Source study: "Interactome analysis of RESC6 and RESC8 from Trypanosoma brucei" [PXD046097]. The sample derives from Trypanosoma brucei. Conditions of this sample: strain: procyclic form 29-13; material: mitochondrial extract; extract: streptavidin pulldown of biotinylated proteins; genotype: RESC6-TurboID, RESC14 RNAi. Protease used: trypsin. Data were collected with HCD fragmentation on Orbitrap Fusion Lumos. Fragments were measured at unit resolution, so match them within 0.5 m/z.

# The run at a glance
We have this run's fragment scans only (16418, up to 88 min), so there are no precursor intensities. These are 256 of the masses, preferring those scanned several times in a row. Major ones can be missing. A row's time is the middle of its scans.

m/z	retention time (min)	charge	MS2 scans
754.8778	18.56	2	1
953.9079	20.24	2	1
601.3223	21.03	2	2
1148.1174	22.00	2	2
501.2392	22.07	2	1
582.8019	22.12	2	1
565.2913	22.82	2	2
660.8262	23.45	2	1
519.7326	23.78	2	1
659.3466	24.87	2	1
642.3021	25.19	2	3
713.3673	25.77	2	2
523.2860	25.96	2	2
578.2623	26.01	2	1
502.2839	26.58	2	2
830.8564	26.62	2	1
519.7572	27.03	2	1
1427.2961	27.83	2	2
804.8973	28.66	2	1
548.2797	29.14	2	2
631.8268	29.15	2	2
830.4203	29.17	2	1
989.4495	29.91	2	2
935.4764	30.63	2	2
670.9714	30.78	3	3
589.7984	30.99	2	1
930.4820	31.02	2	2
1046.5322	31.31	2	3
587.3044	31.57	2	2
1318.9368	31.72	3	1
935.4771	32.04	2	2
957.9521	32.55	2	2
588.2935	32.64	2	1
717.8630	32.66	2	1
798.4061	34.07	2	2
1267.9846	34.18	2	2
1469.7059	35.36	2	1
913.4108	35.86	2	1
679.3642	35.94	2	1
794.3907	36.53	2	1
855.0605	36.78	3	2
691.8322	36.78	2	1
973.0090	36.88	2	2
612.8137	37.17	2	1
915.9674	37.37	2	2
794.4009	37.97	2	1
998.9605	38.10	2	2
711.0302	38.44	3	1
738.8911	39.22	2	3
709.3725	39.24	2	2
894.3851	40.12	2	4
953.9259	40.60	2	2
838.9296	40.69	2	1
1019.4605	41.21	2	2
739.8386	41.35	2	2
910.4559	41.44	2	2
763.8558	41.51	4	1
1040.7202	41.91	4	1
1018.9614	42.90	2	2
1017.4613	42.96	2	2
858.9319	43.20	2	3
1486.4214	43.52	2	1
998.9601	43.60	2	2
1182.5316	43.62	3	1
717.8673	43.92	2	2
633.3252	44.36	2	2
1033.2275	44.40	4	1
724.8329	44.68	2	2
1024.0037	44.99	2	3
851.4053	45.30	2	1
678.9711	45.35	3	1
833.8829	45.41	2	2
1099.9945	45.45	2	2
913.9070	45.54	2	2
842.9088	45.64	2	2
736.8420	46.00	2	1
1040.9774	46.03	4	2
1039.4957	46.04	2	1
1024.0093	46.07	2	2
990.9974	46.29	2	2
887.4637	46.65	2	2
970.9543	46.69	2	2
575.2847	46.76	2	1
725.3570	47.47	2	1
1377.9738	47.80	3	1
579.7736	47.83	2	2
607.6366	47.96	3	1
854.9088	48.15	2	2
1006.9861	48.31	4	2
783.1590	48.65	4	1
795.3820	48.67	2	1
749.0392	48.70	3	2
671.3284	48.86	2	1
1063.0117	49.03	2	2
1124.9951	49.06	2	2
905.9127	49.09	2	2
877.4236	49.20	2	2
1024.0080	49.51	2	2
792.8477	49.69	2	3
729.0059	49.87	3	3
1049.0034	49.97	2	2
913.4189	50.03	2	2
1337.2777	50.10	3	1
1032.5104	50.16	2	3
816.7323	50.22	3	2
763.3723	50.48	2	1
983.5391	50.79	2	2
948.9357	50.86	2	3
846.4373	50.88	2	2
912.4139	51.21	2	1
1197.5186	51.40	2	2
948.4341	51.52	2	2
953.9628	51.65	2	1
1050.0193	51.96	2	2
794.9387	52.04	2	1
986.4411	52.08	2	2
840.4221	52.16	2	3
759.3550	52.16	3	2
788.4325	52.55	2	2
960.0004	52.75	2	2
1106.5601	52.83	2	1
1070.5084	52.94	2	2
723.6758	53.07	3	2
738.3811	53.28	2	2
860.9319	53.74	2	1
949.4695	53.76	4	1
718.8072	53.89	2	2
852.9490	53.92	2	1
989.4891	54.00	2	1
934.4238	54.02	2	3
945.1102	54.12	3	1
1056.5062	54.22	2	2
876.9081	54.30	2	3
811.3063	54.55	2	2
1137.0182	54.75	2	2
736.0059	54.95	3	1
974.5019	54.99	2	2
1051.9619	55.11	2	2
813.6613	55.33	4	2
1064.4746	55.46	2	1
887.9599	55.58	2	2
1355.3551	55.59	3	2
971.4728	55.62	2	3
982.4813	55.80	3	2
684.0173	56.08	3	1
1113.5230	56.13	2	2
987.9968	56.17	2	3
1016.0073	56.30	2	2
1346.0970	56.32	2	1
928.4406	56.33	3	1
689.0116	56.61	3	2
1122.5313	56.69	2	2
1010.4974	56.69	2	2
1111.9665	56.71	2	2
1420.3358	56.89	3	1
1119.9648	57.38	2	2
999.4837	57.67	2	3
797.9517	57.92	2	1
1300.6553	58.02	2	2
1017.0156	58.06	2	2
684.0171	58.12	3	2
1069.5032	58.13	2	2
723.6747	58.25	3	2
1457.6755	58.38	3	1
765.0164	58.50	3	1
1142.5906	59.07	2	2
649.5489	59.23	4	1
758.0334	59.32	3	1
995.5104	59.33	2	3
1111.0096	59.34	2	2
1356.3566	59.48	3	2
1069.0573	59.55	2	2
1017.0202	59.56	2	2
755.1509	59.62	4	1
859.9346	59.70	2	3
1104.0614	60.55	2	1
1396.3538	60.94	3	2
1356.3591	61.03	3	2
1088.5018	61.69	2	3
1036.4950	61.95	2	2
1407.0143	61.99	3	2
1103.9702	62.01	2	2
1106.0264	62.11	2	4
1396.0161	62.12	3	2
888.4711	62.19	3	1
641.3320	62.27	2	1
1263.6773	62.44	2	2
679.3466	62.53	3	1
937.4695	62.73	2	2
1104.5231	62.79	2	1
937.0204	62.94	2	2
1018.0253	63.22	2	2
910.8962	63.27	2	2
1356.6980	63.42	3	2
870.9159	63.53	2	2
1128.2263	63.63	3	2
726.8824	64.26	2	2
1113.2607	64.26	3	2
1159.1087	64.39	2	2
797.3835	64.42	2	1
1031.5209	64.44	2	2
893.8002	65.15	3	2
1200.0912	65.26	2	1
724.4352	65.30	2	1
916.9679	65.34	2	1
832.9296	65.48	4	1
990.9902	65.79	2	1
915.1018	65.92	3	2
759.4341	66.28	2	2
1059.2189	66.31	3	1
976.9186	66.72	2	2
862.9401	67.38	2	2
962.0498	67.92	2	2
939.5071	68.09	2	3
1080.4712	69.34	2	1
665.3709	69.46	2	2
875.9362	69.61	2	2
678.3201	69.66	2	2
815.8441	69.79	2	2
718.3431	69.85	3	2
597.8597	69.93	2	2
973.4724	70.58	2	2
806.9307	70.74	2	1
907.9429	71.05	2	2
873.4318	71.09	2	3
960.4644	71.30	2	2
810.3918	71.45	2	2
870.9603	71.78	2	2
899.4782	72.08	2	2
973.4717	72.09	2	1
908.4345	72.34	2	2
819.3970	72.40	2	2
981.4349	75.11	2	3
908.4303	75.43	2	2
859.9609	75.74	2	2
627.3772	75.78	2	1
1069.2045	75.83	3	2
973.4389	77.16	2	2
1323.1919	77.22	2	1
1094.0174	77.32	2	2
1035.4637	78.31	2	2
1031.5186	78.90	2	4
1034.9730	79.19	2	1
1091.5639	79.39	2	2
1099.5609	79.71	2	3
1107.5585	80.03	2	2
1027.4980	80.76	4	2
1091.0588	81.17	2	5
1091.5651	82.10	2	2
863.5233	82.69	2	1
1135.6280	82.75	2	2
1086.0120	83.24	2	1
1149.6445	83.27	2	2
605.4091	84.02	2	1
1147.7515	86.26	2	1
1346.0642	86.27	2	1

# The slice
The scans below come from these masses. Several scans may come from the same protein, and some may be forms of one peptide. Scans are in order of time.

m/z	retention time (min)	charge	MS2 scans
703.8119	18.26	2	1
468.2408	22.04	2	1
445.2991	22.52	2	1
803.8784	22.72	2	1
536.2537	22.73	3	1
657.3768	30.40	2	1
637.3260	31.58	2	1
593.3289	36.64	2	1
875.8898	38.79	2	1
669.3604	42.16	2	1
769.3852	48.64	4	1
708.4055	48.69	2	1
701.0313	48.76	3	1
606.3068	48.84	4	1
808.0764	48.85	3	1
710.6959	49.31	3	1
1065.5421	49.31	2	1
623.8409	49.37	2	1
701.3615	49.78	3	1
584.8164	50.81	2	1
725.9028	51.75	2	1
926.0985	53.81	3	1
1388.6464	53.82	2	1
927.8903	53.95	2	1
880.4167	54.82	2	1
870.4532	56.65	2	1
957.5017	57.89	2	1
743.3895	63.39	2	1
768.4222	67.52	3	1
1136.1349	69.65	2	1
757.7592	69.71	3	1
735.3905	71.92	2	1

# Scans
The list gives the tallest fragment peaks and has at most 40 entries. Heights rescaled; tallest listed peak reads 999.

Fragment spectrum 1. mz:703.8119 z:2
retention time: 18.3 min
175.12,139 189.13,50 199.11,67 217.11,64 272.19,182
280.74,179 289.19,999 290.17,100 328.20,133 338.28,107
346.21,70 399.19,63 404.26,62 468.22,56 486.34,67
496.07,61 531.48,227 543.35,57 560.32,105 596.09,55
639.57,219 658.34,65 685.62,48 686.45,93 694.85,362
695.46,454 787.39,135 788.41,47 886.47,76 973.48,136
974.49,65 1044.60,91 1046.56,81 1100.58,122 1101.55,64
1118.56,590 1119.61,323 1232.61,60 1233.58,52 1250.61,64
Possible peptides:
1. ESEASVEDRDNR (very strong, 99%)
Protein: Kinesin, putative (Tb08.4A8.660, Q57UV7)
Assigned peaks: 175.12 = y1; 189.13 = a2; 199.11 = b2-H2O; 217.11 = b2; 272.19 = y2-NH3; 289.19 = y2; 328.20 = b3-H2O; 346.21 = b3; 399.19 = b4-H2O; 404.26 = y3; 486.34 = b5-H2O; 531.48 = y9++; 543.35 = y4-NH3; 560.32 = y4; 596.09 = y10++; 639.57 = y11++; 658.34 = y5-NH3; 694.85 = precursor-H2O++; 787.39 = y6-NH3; 788.41 = y6-NH3 isotope; 886.47 = y7-NH3; 973.48 = y8-NH3; 974.49 = y8-NH3 isotope; 1100.58 = b10-H2O; 1118.56 = b10; 1119.61 = b10 isotope; 1232.61 = b11; 1233.58 = b11 isotope

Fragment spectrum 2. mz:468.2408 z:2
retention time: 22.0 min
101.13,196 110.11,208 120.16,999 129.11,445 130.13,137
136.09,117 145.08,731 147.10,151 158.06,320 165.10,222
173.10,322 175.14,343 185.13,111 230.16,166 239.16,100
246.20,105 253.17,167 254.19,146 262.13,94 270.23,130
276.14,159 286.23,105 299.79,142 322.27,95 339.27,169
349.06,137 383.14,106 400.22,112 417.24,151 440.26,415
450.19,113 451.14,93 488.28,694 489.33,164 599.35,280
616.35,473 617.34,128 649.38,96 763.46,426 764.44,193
Possible peptides:
1. TAFQANQR (very strong, 99%)
Protein: Uncharacterized protein (Tb10.6k15.1120, Q38A46)
Assigned peaks: 120.16 = imm(F); 145.08 = a2; 173.10 = b2; 175.14 = y1; 400.22 = y3-NH3; 417.24 = y3; 488.28 = y4; 489.33 = y4 isotope; 599.35 = y5-NH3; 616.35 = y5; 617.34 = y5 isotope; 763.46 = y6; 764.44 = y6 isotope

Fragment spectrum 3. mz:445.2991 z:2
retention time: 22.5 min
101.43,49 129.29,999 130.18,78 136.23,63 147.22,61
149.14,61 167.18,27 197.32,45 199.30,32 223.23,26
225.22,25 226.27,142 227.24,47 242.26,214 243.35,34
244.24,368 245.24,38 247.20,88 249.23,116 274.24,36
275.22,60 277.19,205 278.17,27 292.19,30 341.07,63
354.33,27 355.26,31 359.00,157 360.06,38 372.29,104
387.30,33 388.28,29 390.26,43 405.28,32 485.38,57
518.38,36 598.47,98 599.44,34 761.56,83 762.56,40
Possible peptides:
1. KYILKPK (very strong, 99%)
Protein: Reiske iron-sulfur protein, mitochondrial (Tb09.211.4700, Q38D40)
Assigned peaks: 129.29 = y1-H2O; 136.23 = imm(Y); 147.22 = y1; 226.27 = y2-H2O; 244.24 = y2; 274.24 = b2-H2O; 275.22 = b2-NH3; 292.19 = b2; 354.33 = y3-H2O; 355.26 = y3-NH3; 372.29 = y3; 387.30 = b3-H2O; 405.28 = b3; 485.38 = y4; 518.38 = b4; 598.47 = y5; 599.44 = y5 isotope; 761.56 = y6; 762.56 = y6 isotope

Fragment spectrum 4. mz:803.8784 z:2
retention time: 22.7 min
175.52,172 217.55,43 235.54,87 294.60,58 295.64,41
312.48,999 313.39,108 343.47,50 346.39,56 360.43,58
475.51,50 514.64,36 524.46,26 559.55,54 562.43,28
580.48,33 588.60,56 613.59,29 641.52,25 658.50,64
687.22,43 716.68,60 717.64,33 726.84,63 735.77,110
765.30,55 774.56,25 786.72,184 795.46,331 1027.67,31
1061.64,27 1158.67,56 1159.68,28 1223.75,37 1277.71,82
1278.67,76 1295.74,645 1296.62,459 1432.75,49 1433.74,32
Possible peptides:
1. HPETDEARFPDHR (very strong, 99%)
Protein: Reiske iron-sulfur protein, mitochondrial (Tb09.211.4700, Q38D40)
Assigned peaks: 175.52 = y1; 217.55 = b2-H2O; 235.54 = b2; 312.48 = y2; 346.39 = b3-H2O; 514.64 = y8++; 524.46 = y4; 562.43 = b5-H2O; 580.48 = b5; 613.59 = y10-H2O++; 687.22 = y11++; 735.77 = y12++; 1027.67 = y8; 1277.71 = b11-H2O; 1295.74 = b11; 1296.62 = b11 isotope; 1432.75 = b12; 1433.74 = b12 isotope

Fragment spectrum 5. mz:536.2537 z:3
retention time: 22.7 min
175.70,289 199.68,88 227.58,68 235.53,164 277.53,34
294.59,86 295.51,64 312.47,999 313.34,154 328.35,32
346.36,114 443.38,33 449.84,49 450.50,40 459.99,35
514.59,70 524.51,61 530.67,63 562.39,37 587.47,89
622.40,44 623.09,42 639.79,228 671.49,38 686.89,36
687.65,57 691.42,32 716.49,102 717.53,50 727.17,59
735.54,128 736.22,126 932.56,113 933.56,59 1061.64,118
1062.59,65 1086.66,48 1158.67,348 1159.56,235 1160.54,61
Same neutral mass as scan 4, at another charge and at about the same time. The peaks in common include that scan's b2, y2, y4, y8++, y11++ and y12++.
Possible peptides:
1. HPETDEARFPDHR (very strong, 99%)
Protein: Reiske iron-sulfur protein, mitochondrial (Tb09.211.4700, Q38D40)
Assigned peaks: 235.53 = b2; 294.59 = y7-H2O+++ or y2-H2O; 312.47 = y2; 346.36 = b3-H2O or b6-H2O++; 449.84 = y7++; 459.99 = b8-H2O++; 514.59 = y8++; 524.51 = y4; 530.67 = precursor-H2O+++; 562.39 = b5-H2O; 622.40 = y10++; 671.49 = y5; 686.89 = y11++; 691.42 = b6-H2O; 735.54 = y12++

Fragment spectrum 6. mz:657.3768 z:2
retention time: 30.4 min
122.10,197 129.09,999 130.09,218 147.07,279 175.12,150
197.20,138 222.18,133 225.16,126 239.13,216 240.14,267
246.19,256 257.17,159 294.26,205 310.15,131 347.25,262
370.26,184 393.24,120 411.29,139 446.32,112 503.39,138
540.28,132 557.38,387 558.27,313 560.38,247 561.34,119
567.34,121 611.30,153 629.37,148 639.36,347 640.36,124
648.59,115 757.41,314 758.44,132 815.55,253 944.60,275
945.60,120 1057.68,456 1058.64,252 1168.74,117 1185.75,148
Possible peptides:
1. KQLEGSNPLTVK (very strong, 99%)
Protein: Reiske iron-sulfur protein, mitochondrial (Tb09.211.4700, Q38D40)
Assigned peaks: 129.09 = y1-H2O; 147.07 = y1; 239.13 = b2-H2O; 240.14 = b2-NH3; 246.19 = y2; 257.17 = b2; 347.25 = y3; 370.26 = b3; 540.28 = y5-NH3; 557.38 = y5; 648.59 = precursor-H2O++; 757.41 = b7; 758.44 = y7; 815.55 = y8; 944.60 = y9; 945.60 = y9 isotope; 1057.68 = y10; 1058.64 = y10 isotope; 1168.74 = y11-NH3; 1185.75 = y11

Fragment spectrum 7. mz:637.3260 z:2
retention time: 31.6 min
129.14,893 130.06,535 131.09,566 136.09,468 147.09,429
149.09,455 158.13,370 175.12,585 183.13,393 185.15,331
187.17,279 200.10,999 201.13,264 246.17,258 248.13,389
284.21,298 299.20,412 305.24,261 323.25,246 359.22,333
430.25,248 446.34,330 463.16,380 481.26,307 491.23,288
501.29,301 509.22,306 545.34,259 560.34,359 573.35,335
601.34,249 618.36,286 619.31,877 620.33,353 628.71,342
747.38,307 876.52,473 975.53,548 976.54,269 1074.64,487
Possible peptides:
1. AQVVEEGSDALR (very strong, 99%)
Protein: Uncharacterized protein (Tb11.01.5580, Q382D6)
Assigned peaks: 175.12 = y1; 183.13 = b2-NH3; 200.10 = b2; 299.20 = b3; 359.22 = y3; 509.22 = b5-H2O; 601.34 = y6-NH3; 618.36 = y6; 628.71 = precursor-H2O++; 747.38 = y7; 876.52 = y8; 975.53 = y9; 976.54 = y9 isotope; 1074.64 = y10

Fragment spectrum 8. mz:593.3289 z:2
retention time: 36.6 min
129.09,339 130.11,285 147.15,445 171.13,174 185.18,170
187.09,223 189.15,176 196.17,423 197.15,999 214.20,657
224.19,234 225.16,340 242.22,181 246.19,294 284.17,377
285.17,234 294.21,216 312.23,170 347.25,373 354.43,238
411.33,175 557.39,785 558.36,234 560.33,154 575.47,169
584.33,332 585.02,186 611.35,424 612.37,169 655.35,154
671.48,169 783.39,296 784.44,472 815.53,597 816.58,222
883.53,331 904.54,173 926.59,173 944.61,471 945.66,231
Compared with scan 6, this peptide measures about 128.10 Da lighter. The peaks in common include scan 6's y1, y2, y3, y5, y8 and y9. Shifted by that mass: that scan's b3 to 242.22 (b2 here).
Possible peptides:
1. QLEGSNPLTVK (very strong, 99%)
Protein: Reiske iron-sulfur protein, mitochondrial (Tb09.211.4700, Q38D40)
Assigned peaks: 129.09 = y1-H2O; 147.15 = y1; 214.20 = a2; 224.19 = b2-H2O; 225.16 = b2-NH3; 242.22 = b2; 246.19 = y2; 347.25 = y3; 411.33 = b4-NH3; 557.39 = y5; 558.36 = y5 isotope; 584.33 = precursor-H2O++; 611.35 = b6-H2O; 612.37 = b6-H2O isotope; 671.48 = y6; 815.53 = y8; 816.58 = y8 isotope; 926.59 = y9-H2O; 944.61 = y9; 945.66 = y9 isotope

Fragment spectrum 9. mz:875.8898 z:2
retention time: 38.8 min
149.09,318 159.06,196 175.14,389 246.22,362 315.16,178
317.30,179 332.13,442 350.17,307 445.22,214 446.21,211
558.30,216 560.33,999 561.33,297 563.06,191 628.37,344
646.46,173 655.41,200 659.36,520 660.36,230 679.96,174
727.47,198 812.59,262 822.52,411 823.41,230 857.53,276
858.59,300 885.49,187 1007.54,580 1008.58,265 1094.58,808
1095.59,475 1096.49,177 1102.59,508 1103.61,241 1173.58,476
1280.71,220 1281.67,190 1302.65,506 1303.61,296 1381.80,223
Possible peptides:
1. DSFVEAGC(+57.02)SAVGMQHR (very strong, 99%)
Protein: Uncharacterized protein (Tb10.6k15.1120, Q38A46)
Assigned peaks: 175.14 = y1 or a2; 332.13 = b3-H2O; 350.17 = b3; 560.33 = b5-H2O; 561.33 = b5-H2O isotope; 628.37 = y5; 727.47 = y6; 885.49 = y8; 1102.59 = y10; 1103.61 = y10 isotope; 1173.58 = y11; 1302.65 = y12; 1303.61 = y12 isotope

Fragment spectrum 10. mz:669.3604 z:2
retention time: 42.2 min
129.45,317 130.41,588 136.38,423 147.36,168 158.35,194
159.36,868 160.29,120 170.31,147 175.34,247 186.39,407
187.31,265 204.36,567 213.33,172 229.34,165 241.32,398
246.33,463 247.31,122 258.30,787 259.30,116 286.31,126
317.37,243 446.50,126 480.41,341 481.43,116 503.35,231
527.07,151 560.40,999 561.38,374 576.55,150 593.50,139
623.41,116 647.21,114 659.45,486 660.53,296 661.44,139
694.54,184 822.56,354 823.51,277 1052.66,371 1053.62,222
Possible peptides:
1. WVDDKTIYLGK (very strong, 99%)
Protein: Reiske iron-sulfur protein, mitochondrial (Tb09.211.4700, Q38D40)
Assigned peaks: 136.38 = imm(Y); 147.36 = y1; 204.36 = y2; 258.30 = a2; 286.31 = b2; 317.37 = y3; 480.41 = y4; 481.43 = y4 isotope; 527.07 = y9++; 576.55 = y10++; 593.50 = y5; 694.54 = y6; 822.56 = y7; 1052.66 = y9; 1053.62 = y9 isotope

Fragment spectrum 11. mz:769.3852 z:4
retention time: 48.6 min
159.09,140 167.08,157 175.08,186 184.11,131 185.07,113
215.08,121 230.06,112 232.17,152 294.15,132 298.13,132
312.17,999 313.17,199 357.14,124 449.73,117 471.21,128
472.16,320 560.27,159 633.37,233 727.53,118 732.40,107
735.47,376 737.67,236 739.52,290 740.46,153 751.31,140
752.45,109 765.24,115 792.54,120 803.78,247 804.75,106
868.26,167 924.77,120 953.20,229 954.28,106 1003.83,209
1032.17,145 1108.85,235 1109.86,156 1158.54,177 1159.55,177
Possible peptides:
1. QMNDVLGTPLSALKHPETDEARFPDHR (strong, 90%)
Protein: Reiske iron-sulfur protein, mitochondrial (Tb09.211.4700, Q38D40)
Assigned peaks: 175.08 = y1; 232.17 = a2; 294.15 = y2-H2O; 312.17 = y2; 357.14 = b3-NH3; 449.73 = y7++; 471.21 = b4-H2O; 472.16 = b4-NH3; 560.27 = a5; 739.52 = y19+++; 765.24 = precursor-H2O++++; 803.78 = y13++ or b15++; 868.26 = y14++; 924.77 = y15++; 1003.83 = y17++; 1108.85 = y19++

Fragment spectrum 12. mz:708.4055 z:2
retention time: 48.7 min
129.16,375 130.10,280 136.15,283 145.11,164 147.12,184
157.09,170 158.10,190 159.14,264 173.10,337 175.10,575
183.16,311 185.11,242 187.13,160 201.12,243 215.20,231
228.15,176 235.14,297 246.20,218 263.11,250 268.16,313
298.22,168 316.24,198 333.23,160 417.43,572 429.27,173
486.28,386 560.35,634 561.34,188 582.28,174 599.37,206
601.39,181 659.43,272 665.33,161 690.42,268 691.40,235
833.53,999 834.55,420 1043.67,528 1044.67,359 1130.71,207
Possible peptides:
1. ATLSPIPHLPVDR (very strong, 99%)
Protein: Uncharacterized protein (Tb10.6k15.1120, Q38A46)
Assigned peaks: 145.11 = a2; 157.09 = y1-H2O; 158.10 = y1-NH3; 173.10 = b2; 175.10 = y1; 268.16 = b3-H2O; 417.43 = y7++; 486.28 = y4; 582.28 = y5-NH3; 599.37 = y5; 833.53 = y7; 834.55 = y7 isotope; 1043.67 = y9; 1044.67 = y9 isotope; 1130.71 = y10

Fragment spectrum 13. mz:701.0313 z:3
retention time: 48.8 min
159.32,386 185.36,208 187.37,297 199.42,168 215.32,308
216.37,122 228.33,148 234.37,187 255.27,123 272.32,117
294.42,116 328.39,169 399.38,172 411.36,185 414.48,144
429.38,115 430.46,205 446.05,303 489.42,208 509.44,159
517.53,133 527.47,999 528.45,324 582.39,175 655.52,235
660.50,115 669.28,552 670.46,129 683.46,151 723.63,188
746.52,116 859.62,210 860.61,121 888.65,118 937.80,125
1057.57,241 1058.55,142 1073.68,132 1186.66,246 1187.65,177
Possible peptides:
1. DRPVNSWSDEFLKPPVSK (very strong, 99%)
Protein: Reiske iron-sulfur protein, mitochondrial (Tb09.211.4700, Q38D40)
Assigned peaks: 159.32 = imm(W); 185.36 = b3++; 234.37 = y2; 255.27 = b2-NH3 or y5-H2O++; 272.32 = b2; 328.39 = y6++; 430.46 = y4; 509.44 = y5-H2O; 527.47 = y5; 528.45 = y5 isotope; 582.39 = b5; 655.52 = y6; 669.28 = b6; 670.46 = b6 isotope; 1057.57 = b9; 1058.55 = b9 isotope; 1186.66 = b10; 1187.65 = b10 isotope

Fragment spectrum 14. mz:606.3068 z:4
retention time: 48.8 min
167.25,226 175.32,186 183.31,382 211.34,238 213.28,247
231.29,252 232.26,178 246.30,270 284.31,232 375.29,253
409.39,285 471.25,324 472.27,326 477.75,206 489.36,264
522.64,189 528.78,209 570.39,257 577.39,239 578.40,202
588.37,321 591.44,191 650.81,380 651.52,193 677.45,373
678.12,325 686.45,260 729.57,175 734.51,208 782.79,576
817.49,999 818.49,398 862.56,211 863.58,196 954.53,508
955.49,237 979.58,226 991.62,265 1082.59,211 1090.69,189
Compared with scan 11, this peptide measures about 652.31 Da lighter. Shared peaks include that scan's y1. Moved by the same mass, divided by the ion's charge: scan 11's y17++ to 677.45 (y12++ here), y19++ to 782.79 (y14++ here).
Possible peptides:
1. QMNDVLGTPLSALKHPETDEAR (very strong, 99%)
Protein: Reiske iron-sulfur protein, mitochondrial (Tb09.211.4700, Q38D40)
Assigned peaks: 175.32 = y1; 246.30 = y2; 375.29 = y3; 409.39 = y7++; 471.25 = b4-H2O; 472.27 = b4-NH3 or y4-H2O; 477.75 = y8++; 489.36 = b4; 588.37 = b5; 591.44 = y5; 677.45 = y12++; 782.79 = y14++; 817.49 = y7; 818.49 = y7 isotope; 954.53 = y8; 955.49 = y8 isotope; 1082.59 = y9

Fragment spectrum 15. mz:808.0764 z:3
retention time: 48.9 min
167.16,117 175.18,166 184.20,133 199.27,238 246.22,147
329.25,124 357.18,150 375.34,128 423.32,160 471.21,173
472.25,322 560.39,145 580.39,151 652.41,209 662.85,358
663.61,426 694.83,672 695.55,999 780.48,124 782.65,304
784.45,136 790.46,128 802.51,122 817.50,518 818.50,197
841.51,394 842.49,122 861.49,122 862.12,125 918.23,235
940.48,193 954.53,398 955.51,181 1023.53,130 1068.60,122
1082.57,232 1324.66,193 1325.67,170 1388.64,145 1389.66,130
The same neutral mass as scan 14, at another charge and at about the same time. The peaks in common include that scan's y1, y2, y3, y7, y8, y9 and y14++.
Possible peptides:
1. QMNDVLGTPLSALKHPETDEAR (strong, 90%)
Protein: Reiske iron-sulfur protein, mitochondrial (Tb09.211.4700, Q38D40)
Assigned peaks: 175.18 = y1; 246.22 = y2; 357.18 = b3-NH3 or y3-H2O; 375.34 = y3; 423.32 = y11+++; 471.21 = b4-H2O; 472.25 = b4-NH3 or y4-H2O; 560.39 = a5; 782.65 = y14++; 802.51 = precursor-H2O+++; 817.50 = y7; 818.50 = y7 isotope; 841.51 = b8-H2O; 842.49 = b8-H2O isotope; 861.49 = y16++; 918.23 = y17++; 954.53 = y8; 955.51 = y8 isotope; 1082.57 = y9

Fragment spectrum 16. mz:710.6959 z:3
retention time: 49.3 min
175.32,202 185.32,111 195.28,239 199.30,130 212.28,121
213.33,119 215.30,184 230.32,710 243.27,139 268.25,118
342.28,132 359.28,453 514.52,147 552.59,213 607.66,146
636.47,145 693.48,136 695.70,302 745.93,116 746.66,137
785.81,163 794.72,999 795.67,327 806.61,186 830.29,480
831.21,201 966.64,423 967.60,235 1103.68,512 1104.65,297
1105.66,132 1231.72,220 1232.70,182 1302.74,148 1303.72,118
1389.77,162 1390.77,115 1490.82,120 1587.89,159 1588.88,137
Possible peptides:
1. TQEIAPTSAQHC(+57.02)YELLLR (very strong, 99%)
Protein: Uncharacterized protein (Tb10.6k15.1120, Q38A46)
Assigned peaks: 175.32 = y1; 212.28 = b2-H2O; 230.32 = b2; 342.28 = b3-NH3; 359.28 = b3; 514.52 = y4; 552.59 = y8++; 607.66 = y9-H2O++; 695.70 = y11++; 745.93 = y12++; 794.72 = y13++; 806.61 = y6; 830.29 = y14++; 966.64 = y7; 967.60 = y7 isotope; 1103.68 = y8; 1104.65 = y8 isotope; 1231.72 = y9; 1232.70 = y9 isotope; 1302.74 = y10; 1303.72 = y10 isotope; 1389.77 = y11; 1390.77 = y11 isotope; 1490.82 = y12; 1587.89 = y13; 1588.88 = y13 isotope

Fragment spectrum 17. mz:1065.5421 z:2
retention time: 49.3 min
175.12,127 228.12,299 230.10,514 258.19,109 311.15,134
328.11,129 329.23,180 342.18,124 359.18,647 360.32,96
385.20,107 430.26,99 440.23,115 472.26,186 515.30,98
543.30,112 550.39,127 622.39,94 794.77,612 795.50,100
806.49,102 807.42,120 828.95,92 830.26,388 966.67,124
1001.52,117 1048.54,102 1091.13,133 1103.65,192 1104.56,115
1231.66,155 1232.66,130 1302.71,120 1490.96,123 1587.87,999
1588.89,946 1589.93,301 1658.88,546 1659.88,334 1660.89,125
The same neutral mass as scan 16, at another charge and at about the same time. The peaks in common include scan 16's y7, y8, y9, y10, y12, y13, y13++ and y14++.
Possible peptides:
1. TQEIAPTSAQHC(+57.02)YELLLR (very strong, 99%)
Protein: Uncharacterized protein (Tb10.6k15.1120, Q38A46)
Assigned peaks: 175.12 = y1; 230.10 = b2; 342.18 = b3-NH3; 359.18 = b3; 360.32 = b3 isotope; 472.26 = b4; 515.30 = a5; 543.30 = b5; 622.39 = b6-H2O; 794.77 = y13++; 806.49 = y6; 830.26 = y14++; 966.67 = y7; 1103.65 = y8; 1104.56 = y8 isotope; 1231.66 = y9; 1232.66 = y9 isotope; 1302.71 = y10; 1490.96 = y12; 1587.87 = y13; 1588.89 = y13 isotope; 1658.88 = y14; 1659.88 = y14 isotope

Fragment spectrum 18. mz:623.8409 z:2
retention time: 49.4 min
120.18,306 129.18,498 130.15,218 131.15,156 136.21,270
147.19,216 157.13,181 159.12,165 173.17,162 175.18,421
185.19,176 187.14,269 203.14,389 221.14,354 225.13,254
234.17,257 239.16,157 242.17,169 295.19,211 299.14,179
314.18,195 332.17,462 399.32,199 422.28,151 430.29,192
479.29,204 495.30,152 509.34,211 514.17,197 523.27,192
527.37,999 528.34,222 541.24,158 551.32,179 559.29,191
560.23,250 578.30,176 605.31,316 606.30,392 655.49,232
Against scan 13, this peptide measures about 854.40 Da lighter. Shared peaks include scan 13's y2, y4, y5 and y6. Shifted by that mass: scan 13's b9 to 203.14 (b2 here), b10 to 332.17 (b3 here).
Possible peptides:
1. SDEFLKPPVSK (very strong, 99%)
Protein: Reiske iron-sulfur protein, mitochondrial (Tb09.211.4700, Q38D40)
Assigned peaks: 120.18 = imm(F); 129.18 = y1-H2O; 147.19 = y1; 175.18 = a2; 185.19 = b2-H2O; 203.14 = b2; 234.17 = y2; 314.18 = b3-H2O; 332.17 = b3; 430.29 = y4; 479.29 = b4; 509.34 = y5-H2O; 527.37 = y5; 528.34 = y5 isotope; 655.49 = y6

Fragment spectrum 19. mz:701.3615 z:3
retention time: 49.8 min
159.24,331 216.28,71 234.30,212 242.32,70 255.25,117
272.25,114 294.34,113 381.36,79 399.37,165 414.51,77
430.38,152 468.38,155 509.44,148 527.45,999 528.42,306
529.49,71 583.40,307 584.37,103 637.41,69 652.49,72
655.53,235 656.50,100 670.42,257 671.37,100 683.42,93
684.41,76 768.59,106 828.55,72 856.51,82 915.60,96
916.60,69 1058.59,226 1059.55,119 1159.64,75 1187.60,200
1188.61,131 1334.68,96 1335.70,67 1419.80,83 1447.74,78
Compared with scan 13, this peptide measures about 0.99 Da heavier. Shared peaks include that scan's b2, y2, y4, y5 and y6.
Possible peptides:
1. DRPVN(+0.98)SWSDEFLKPPVSK (very strong, 98%)
Protein: Reiske iron-sulfur protein, mitochondrial (Tb09.211.4700, Q38D40)
Assigned peaks: 159.24 = imm(W); 216.28 = y2-H2O; 234.30 = y2; 255.25 = b2-NH3; 272.25 = b2; 430.38 = y4; 468.38 = b4; 509.44 = y5-H2O; 527.45 = y5; 528.42 = y5 isotope; 583.40 = b5; 584.37 = b5 isotope; 637.41 = y6-H2O; 652.49 = b6-H2O; 655.53 = y6; 656.50 = y6 isotope; 670.42 = b6; 671.37 = b6 isotope; 768.59 = y7; 856.51 = b7; 915.60 = y8; 1058.59 = b9; 1059.55 = b9 isotope; 1159.64 = y10; 1187.60 = b10; 1188.61 = b10 isotope; 1334.68 = b11; 1335.70 = b11 isotope; 1419.80 = a12; 1447.74 = b12

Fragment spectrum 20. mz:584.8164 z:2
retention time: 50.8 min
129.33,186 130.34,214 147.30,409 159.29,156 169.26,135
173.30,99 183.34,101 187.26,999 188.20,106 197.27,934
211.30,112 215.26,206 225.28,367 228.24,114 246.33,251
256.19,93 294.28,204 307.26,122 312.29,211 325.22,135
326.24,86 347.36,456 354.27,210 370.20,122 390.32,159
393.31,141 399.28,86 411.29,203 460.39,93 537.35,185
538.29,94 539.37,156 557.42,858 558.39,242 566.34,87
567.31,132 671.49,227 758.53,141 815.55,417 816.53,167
Against scan 8, this peptide measures about 17.02 Da lighter. Recurring here: that scan's y1, y2, y3, y5, y6 and y8. Moved by the same mass: scan 8's b2 to 225.28.
Possible peptides:
1. (-17.03)-QLEGSNPLTVK (very strong, 99%)
Protein: Reiske iron-sulfur protein, mitochondrial (Tb09.211.4700, Q38D40)
Assigned peaks: 147.30 = y1; 197.27 = a2; 225.28 = b2; 228.24 = y2-H2O; 246.33 = y2; 347.36 = y3; 354.27 = b3; 393.31 = b4-H2O; 411.29 = b4; 460.39 = y4; 557.42 = y5; 558.39 = y5 isotope; 671.49 = y6; 758.53 = y7; 815.55 = y8; 816.53 = y8 isotope

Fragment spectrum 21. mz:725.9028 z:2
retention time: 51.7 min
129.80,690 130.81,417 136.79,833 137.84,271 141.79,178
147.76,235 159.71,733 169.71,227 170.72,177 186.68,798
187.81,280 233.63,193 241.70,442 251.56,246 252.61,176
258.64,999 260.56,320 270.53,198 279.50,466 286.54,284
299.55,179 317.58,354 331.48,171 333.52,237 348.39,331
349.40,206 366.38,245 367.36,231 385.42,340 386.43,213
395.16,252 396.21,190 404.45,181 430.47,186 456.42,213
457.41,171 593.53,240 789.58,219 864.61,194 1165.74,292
Relative to scan 10, the neutral mass is about 113.08 Da heavier. The peaks in common include scan 10's b2. Shifted by that mass: scan 10's y1 to 260.56 (y2 here), y2 to 317.58 (y3 here), y3 to 430.47 (y4 here), y4 to 593.53 (y5 here), y9 to 1165.74 (y10 here).
Possible peptides:
1. WVDDKTIYLGKL (very strong, 99%)
Protein: Reiske iron-sulfur protein, mitochondrial (Tb09.211.4700, Q38D40)
Assigned peaks: 258.64 = a2; 260.56 = y2; 286.54 = b2; 299.55 = y3-H2O; 317.58 = y3; 404.45 = y7++; 430.47 = y4; 593.53 = y5; 1165.74 = y10

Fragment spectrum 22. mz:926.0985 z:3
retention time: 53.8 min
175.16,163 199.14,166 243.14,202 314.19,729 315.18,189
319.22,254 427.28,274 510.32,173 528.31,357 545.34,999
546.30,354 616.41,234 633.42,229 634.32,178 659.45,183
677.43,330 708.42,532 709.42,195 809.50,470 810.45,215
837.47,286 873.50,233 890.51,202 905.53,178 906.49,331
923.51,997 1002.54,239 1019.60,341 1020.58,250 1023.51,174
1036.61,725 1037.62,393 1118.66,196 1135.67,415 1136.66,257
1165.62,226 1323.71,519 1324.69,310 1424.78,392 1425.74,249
Possible peptides:
1. YSDPTLC(+57.02)SVDTSSEVVLNTYPEGSR (strong, 90%)
Protein: Reiske iron-sulfur protein, mitochondrial (Tb09.211.4700, Q38D40)
Assigned peaks: 175.16 = y1; 319.22 = y3; 528.31 = y5-NH3; 545.34 = y5; 546.30 = y5 isotope; 659.45 = b6-H2O; 677.43 = b6; 708.42 = y6; 709.42 = y6 isotope; 809.50 = y7; 810.45 = y7 isotope; 837.47 = b7; 905.53 = y8-H2O; 906.49 = b8-H2O or y8-NH3; 923.51 = y8; 1019.60 = y9-NH3; 1020.58 = y9-NH3 isotope; 1023.51 = b9; 1036.61 = y9; 1037.62 = y9 isotope; 1118.66 = y10-NH3; 1135.67 = y10; 1136.66 = y10 isotope

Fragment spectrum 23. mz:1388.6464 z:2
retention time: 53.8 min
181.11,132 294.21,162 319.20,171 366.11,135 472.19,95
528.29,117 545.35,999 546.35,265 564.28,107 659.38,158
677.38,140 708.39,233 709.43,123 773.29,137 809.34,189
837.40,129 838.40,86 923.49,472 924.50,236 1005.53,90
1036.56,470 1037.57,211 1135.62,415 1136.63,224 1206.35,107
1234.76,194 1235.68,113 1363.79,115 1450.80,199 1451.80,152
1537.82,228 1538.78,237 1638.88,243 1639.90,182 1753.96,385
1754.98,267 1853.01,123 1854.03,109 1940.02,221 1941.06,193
The same neutral mass as scan 22, in a different charge state and at about the same time. The peaks in common include scan 22's b6, b7, y3, y5, y6, y8, y9 and y10.
Possible peptides:
1. YSDPTLC(+57.02)SVDTSSEVVLNTYPEGSR (very strong, 99%)
Protein: Reiske iron-sulfur protein, mitochondrial (Tb09.211.4700, Q38D40)
Assigned peaks: 319.20 = y3; 366.11 = b3; 528.29 = y5-NH3; 545.35 = y5; 564.28 = b5; 659.38 = b6-H2O; 677.38 = b6; 708.39 = y6; 709.43 = y6 isotope; 809.34 = y7 or a7; 837.40 = b7; 838.40 = b7 isotope; 923.49 = y8; 1005.53 = b9-H2O; 1036.56 = y9; 1037.57 = y9 isotope; 1135.62 = y10; 1136.63 = y10 isotope; 1206.35 = y22++; 1234.76 = y11; 1235.68 = y11 isotope; 1363.79 = y12; 1450.80 = y13; 1451.80 = y13 isotope; 1537.82 = y14; 1538.78 = y14 isotope; 1638.88 = y15; 1639.90 = y15 isotope; 1753.96 = y16; 1754.98 = y16 isotope; 1853.01 = y17; 1854.03 = y17 isotope; 1940.02 = y18; 1941.06 = y18 isotope

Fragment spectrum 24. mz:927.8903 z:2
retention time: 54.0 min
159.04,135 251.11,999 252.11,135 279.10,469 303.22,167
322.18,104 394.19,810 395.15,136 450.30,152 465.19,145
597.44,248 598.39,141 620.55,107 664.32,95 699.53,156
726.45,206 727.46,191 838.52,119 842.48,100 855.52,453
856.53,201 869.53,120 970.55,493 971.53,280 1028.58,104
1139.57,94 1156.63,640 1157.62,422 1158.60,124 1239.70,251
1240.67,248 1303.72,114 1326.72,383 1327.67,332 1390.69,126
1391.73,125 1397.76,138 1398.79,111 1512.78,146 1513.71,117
Possible peptides:
1. DYDASM(+15.99)WDEEFFRK (very strong, 99%)
Protein: Reiske iron-sulfur protein, mitochondrial (Tb09.211.4700, Q38D40)
Assigned peaks: 159.04 = imm(W); 251.11 = a2; 279.10 = b2; 303.22 = y2; 394.19 = b3; 395.15 = b3 isotope; 450.30 = y3; 465.19 = b4; 597.44 = y4; 726.45 = y5; 838.52 = y6-NH3; 855.52 = y6; 856.53 = y6 isotope; 970.55 = y7; 971.53 = y7 isotope; 1139.57 = y8-NH3; 1156.63 = y8; 1157.62 = y8 isotope; 1303.72 = y9; 1390.69 = y10; 1391.73 = y10 isotope

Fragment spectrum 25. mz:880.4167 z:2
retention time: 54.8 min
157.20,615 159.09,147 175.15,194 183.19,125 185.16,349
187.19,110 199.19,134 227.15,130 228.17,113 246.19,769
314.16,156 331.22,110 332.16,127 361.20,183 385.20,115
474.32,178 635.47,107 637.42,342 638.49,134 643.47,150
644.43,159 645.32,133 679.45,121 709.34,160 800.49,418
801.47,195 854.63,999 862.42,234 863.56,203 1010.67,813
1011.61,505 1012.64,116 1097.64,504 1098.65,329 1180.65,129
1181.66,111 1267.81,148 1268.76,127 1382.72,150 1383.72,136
Possible peptides:
1. ALEDSM(+15.99)SPIYYLDAR (very strong, 99%)
Protein: Uncharacterized protein (Tb10.6k15.1120, Q38A46)
Assigned peaks: 157.20 = a2; 175.15 = y1; 185.16 = b2; 246.19 = y2; 314.16 = b3; 361.20 = y3; 474.32 = y4; 637.42 = y5; 638.49 = y5 isotope; 800.49 = y6; 801.47 = y6 isotope; 1010.67 = y8; 1011.61 = y8 isotope; 1097.64 = y9; 1098.65 = y9 isotope

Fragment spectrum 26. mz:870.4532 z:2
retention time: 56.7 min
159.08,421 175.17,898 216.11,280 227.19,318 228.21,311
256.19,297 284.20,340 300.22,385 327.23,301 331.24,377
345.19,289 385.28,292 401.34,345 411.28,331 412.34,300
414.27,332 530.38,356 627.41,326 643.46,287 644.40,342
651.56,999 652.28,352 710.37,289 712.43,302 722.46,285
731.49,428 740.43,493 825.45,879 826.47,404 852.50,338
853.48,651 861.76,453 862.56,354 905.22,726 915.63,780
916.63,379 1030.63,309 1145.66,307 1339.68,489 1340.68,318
Possible peptides:
1. (-17.03)-QVLDRDDAISNELLR (very strong, 99%)
Protein: Uncharacterized protein (Tb10.6k15.1120, Q38A46)
Assigned peaks: 175.17 = y1; 401.34 = y3; 411.28 = a4; 530.38 = y4; 644.40 = y5; 651.56 = y11++; 710.37 = b6; 731.49 = y6; 825.45 = b7; 826.47 = b7 isotope; 861.76 = precursor-H2O++; 915.63 = y8; 916.63 = y8 isotope; 1030.63 = y9; 1145.66 = y10; 1339.68 = b12; 1340.68 = b12 isotope

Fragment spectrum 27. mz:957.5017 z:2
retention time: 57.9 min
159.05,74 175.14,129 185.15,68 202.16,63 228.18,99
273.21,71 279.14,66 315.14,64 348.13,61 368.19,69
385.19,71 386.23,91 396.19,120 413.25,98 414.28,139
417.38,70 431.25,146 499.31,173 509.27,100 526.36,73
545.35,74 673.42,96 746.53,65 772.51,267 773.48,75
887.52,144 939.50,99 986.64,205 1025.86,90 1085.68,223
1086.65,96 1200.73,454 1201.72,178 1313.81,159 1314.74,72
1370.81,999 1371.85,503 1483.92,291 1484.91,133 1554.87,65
Possible peptides:
1. GTSNAIGIDVVDVQQLER (very strong, 99%)
Protein: Uncharacterized protein (Tb11.01.5580, Q382D6)
Assigned peaks: 159.05 = b2; 175.14 = y1; 228.18 = b3-H2O; 413.25 = b5-H2O; 414.28 = b5-NH3; 417.38 = y3; 431.25 = b5; 526.36 = b6-H2O; 545.35 = y4; 673.42 = y5; 772.51 = y6; 773.48 = y6 isotope; 887.52 = y7; 986.64 = y8; 1085.68 = y9; 1086.65 = y9 isotope; 1200.73 = y10; 1201.72 = y10 isotope; 1313.81 = y11; 1314.74 = y11 isotope; 1370.81 = y12; 1371.85 = y12 isotope; 1483.92 = y13; 1484.91 = y13 isotope; 1554.87 = y14

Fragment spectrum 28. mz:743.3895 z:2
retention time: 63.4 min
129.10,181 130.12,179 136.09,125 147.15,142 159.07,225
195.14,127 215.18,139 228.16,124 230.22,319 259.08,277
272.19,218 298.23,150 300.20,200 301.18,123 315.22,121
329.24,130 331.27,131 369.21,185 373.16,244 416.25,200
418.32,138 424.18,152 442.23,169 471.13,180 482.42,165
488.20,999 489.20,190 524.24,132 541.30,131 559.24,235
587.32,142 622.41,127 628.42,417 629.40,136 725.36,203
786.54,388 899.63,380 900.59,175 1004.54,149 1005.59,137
Possible peptides:
1. (-17.03)-QM(+15.99)NDVLGTPLSALK (very strong, 99%)
Protein: Reiske iron-sulfur protein, mitochondrial (Tb09.211.4700, Q38D40)
Assigned peaks: 129.10 = y1-H2O; 147.15 = y1; 259.08 = b2; 331.27 = y3; 373.16 = b3; 418.32 = y4; 471.13 = b4-NH3; 488.20 = b4; 489.20 = b4 isotope; 559.24 = a5; 587.32 = b5; 628.42 = y6; 629.40 = y6 isotope; 786.54 = y8; 899.63 = y9; 900.59 = y9 isotope

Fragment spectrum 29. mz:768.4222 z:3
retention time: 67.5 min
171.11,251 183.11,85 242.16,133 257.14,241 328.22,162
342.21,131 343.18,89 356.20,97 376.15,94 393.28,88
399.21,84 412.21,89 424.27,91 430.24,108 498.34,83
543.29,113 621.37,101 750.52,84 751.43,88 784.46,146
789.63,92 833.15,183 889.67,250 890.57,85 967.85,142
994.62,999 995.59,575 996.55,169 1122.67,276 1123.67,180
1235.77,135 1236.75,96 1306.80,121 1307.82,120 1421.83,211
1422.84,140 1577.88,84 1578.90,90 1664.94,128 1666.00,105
Possible peptides:
1. GIAGAGVLSGVDALKPIYVEW(+31.99)R (strong, 85%)
Protein: ADP/ATP translocase (Tb10.61.1810, Q388C4)
Assigned peaks: 171.11 = b2; 242.16 = b3; 376.15 = y2-NH3; 393.28 = y2; 621.37 = y4; 784.46 = y5; 789.63 = y13++; 833.15 = y14++ or b18-H2O++; 889.67 = y15++; 967.85 = y17++; 994.62 = y7; 995.59 = y7 isotope; 1122.67 = y8; 1235.77 = y9; 1236.75 = y9 isotope; 1306.80 = y10; 1307.82 = y10 isotope; 1421.83 = y11; 1422.84 = y11 isotope; 1577.88 = y13; 1578.90 = y13 isotope; 1664.94 = y14; 1666.00 = y14 isotope

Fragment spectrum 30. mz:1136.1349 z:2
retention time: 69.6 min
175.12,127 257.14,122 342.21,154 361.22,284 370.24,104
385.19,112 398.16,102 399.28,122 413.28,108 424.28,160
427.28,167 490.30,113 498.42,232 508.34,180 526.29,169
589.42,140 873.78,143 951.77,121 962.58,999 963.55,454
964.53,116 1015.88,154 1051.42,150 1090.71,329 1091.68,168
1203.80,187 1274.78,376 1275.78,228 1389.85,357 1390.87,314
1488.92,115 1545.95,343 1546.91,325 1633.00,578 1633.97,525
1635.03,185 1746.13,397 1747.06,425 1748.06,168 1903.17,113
Relative to scan 29, the neutral mass is about 31.99 Da lighter. Moved by the same mass: that scan's y2 to 361.22, y4 to 589.42, y7 to 962.58, y8 to 1090.71, y9 to 1203.80.
Possible peptides:
1. GIAGAGVLSGVDALKPIYVEWR (very strong, 99%)
Protein: ADP/ATP translocase (Tb10.61.1810, Q388C4)
Assigned peaks: 175.12 = y1; 342.21 = a5; 361.22 = y2; 370.24 = b5; 399.28 = a6; 427.28 = b6; 490.30 = y3; 498.42 = a7; 508.34 = b7-H2O; 526.29 = b7; 589.42 = y4; 873.78 = y15++; 951.77 = y17++; 962.58 = y7; 963.55 = y7 isotope; 1015.88 = y19++; 1051.42 = y20++; 1090.71 = y8; 1091.68 = y8 isotope; 1203.80 = y9; 1274.78 = y10; 1275.78 = y10 isotope; 1389.85 = y11; 1390.87 = y11 isotope; 1488.92 = y12; 1545.95 = y13; 1546.91 = y13 isotope; 1633.00 = y14; 1633.97 = y14 isotope; 1746.13 = y15; 1747.06 = y15 isotope

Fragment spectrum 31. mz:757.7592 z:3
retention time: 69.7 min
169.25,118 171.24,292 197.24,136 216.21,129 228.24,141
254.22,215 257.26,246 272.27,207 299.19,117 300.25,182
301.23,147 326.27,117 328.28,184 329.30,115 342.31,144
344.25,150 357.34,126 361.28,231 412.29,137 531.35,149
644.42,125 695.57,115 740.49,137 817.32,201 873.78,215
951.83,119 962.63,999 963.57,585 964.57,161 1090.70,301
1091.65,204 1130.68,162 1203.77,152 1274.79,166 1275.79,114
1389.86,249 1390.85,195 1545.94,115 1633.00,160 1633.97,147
The same neutral mass as scan 30, at another charge and at about the same time. Shared peaks include that scan's y8, y9, y10, y11, y13, y14, y15++ and y17++.
Possible peptides:
1. GIAGAGVLSGVDALKPIYVEWR (very strong, 99%)
Protein: ADP/ATP translocase (Tb10.61.1810, Q388C4)
Assigned peaks: 171.24 = b2; 299.19 = b4; 342.31 = a5; 344.25 = y2-NH3; 361.28 = y2; 817.32 = y14++; 873.78 = y15++; 951.83 = y17++; 962.63 = y7; 963.57 = y7 isotope; 1090.70 = y8; 1091.65 = y8 isotope; 1203.77 = y9; 1274.79 = y10; 1275.79 = y10 isotope; 1389.86 = y11; 1390.85 = y11 isotope; 1545.94 = y13; 1633.00 = y14; 1633.97 = y14 isotope

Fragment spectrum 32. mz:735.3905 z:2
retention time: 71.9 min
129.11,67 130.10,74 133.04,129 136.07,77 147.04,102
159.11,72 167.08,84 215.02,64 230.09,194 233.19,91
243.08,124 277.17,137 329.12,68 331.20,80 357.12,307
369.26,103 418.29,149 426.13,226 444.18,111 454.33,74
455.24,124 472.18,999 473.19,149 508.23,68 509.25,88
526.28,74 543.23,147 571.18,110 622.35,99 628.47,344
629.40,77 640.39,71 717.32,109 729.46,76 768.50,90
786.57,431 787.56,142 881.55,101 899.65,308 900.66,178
Relative to scan 28, this peptide measures about 16.00 Da lighter. Recurring here: scan 28's y1, y3, y4, y6, y8 and y9. Moved by the same mass: that scan's b2 to 243.08, b3 to 357.12, b4 to 472.18, b5 to 571.18.
Possible peptides:
1. (-17.03)-QMNDVLGTPLSALK (very strong, 99%)
Protein: Reiske iron-sulfur protein, mitochondrial (Tb09.211.4700, Q38D40)
Assigned peaks: 129.11 = y1-H2O; 130.10 = y1-NH3; 147.04 = y1; 215.02 = a2; 243.08 = b2; 329.12 = a3; 331.20 = y3; 357.12 = b3; 418.29 = y4; 444.18 = a4; 454.33 = b4-H2O; 455.24 = b4-NH3; 472.18 = b4; 473.19 = b4 isotope; 543.23 = a5; 571.18 = b5; 628.47 = y6; 629.40 = y6 isotope; 729.46 = y7; 768.50 = y8-H2O; 786.57 = y8; 787.56 = y8 isotope; 881.55 = y9-H2O; 899.65 = y9; 900.66 = y9 isotope

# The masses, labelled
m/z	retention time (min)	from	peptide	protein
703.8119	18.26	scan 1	ESEASVEDRDNR	Tb08.4A8.660
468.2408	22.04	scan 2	TAFQANQR	Uncharacterized protein (Q38A46)
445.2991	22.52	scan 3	KYILKPK	Reiske iron-sulfur protein, mitochondrial (Q38D40)
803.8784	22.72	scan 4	HPETDEARFPDHR	Reiske iron-sulfur protein, mitochondrial (Q38D40)
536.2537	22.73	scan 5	HPETDEARFPDHR	Reiske iron-sulfur protein, mitochondrial (Q38D40)
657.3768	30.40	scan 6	KQLEGSNPLTVK	Reiske iron-sulfur protein, mitochondrial (Q38D40)
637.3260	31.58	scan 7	AQVVEEGSDALR	Uncharacterized protein (Q382D6)
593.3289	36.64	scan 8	QLEGSNPLTVK	Reiske iron-sulfur protein, mitochondrial (Q38D40)
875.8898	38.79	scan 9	DSFVEAGC(+57.02)SAVGMQHR	Uncharacterized protein (Q38A46)
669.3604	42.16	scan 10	WVDDKTIYLGK	Reiske iron-sulfur protein, mitochondrial (Q38D40)
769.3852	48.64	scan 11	QMNDVLGTPLSALKHPETDEARFPDHR	Reiske iron-sulfur protein, mitochondrial (Q38D40)
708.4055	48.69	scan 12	ATLSPIPHLPVDR	Uncharacterized protein (Q38A46)
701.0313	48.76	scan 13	DRPVNSWSDEFLKPPVSK	Reiske iron-sulfur protein, mitochondrial (Q38D40)
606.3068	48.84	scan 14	QMNDVLGTPLSALKHPETDEAR	Reiske iron-sulfur protein, mitochondrial (Q38D40)
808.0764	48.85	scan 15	QMNDVLGTPLSALKHPETDEAR	Reiske iron-sulfur protein, mitochondrial (Q38D40)
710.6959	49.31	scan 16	TQEIAPTSAQHC(+57.02)YELLLR	Uncharacterized protein (Q38A46)
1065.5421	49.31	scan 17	TQEIAPTSAQHC(+57.02)YELLLR	Uncharacterized protein (Q38A46)
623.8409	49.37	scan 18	SDEFLKPPVSK	Reiske iron-sulfur protein, mitochondrial (Q38D40)
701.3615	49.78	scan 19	DRPVN(+0.98)SWSDEFLKPPVSK	Reiske iron-sulfur protein, mitochondrial (Q38D40)
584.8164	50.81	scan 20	(-17.03)-QLEGSNPLTVK	Reiske iron-sulfur protein, mitochondrial (Q38D40)
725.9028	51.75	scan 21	WVDDKTIYLGKL	Reiske iron-sulfur protein, mitochondrial (Q38D40)
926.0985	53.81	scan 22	YSDPTLC(+57.02)SVDTSSEVVLNTYPEGSR	Reiske iron-sulfur protein, mitochondrial (Q38D40)
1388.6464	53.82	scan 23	YSDPTLC(+57.02)SVDTSSEVVLNTYPEGSR	Reiske iron-sulfur protein, mitochondrial (Q38D40)
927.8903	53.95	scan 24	DYDASM(+15.99)WDEEFFRK	Reiske iron-sulfur protein, mitochondrial (Q38D40)
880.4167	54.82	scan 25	ALEDSM(+15.99)SPIYYLDAR	Uncharacterized protein (Q38A46)
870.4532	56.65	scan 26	(-17.03)-QVLDRDDAISNELLR	Uncharacterized protein (Q38A46)
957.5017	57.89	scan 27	GTSNAIGIDVVDVQQLER	Uncharacterized protein (Q382D6)
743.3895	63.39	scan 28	(-17.03)-QM(+15.99)NDVLGTPLSALK	Reiske iron-sulfur protein, mitochondrial (Q38D40)
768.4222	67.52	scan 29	GIAGAGVLSGVDALKPIYVEW(+31.99)R	ADP/ATP translocase (Q388C4)
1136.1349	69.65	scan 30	GIAGAGVLSGVDALKPIYVEWR	ADP/ATP translocase (Q388C4)
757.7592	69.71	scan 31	GIAGAGVLSGVDALKPIYVEWR	ADP/ATP translocase (Q388C4)
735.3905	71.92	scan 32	(-17.03)-QMNDVLGTPLSALK	Reiske iron-sulfur protein, mitochondrial (Q38D40)

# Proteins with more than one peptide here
- Scans 2, 9, 12, 16, 17, 25 and 26: 6 peptides of Uncharacterized protein (Tb10.6k15.1120, Q38A46). These scans cover residues 131-145, 206-221, 374-388, 560-577, 694-706 and 787-794 of its 957 residues.
- Scans 3, 4, 5, 6, 8, 10, 11, 13, 14, 15, 18, 19, 20, 21, 22, 23, 24, 28 and 32: 13 peptides of Reiske iron-sulfur protein, mitochondrial (Tb09.211.4700, Q38D40). These scans cover residues 23-52, 64-88, 102-121, 203-229 and 286-297 of its 297 residues.
- Scans 7 and 27: 2 peptides of Uncharacterized protein (Tb11.01.5580, Q382D6). These scans cover residues 101-118 and 201-212 of its 252 residues.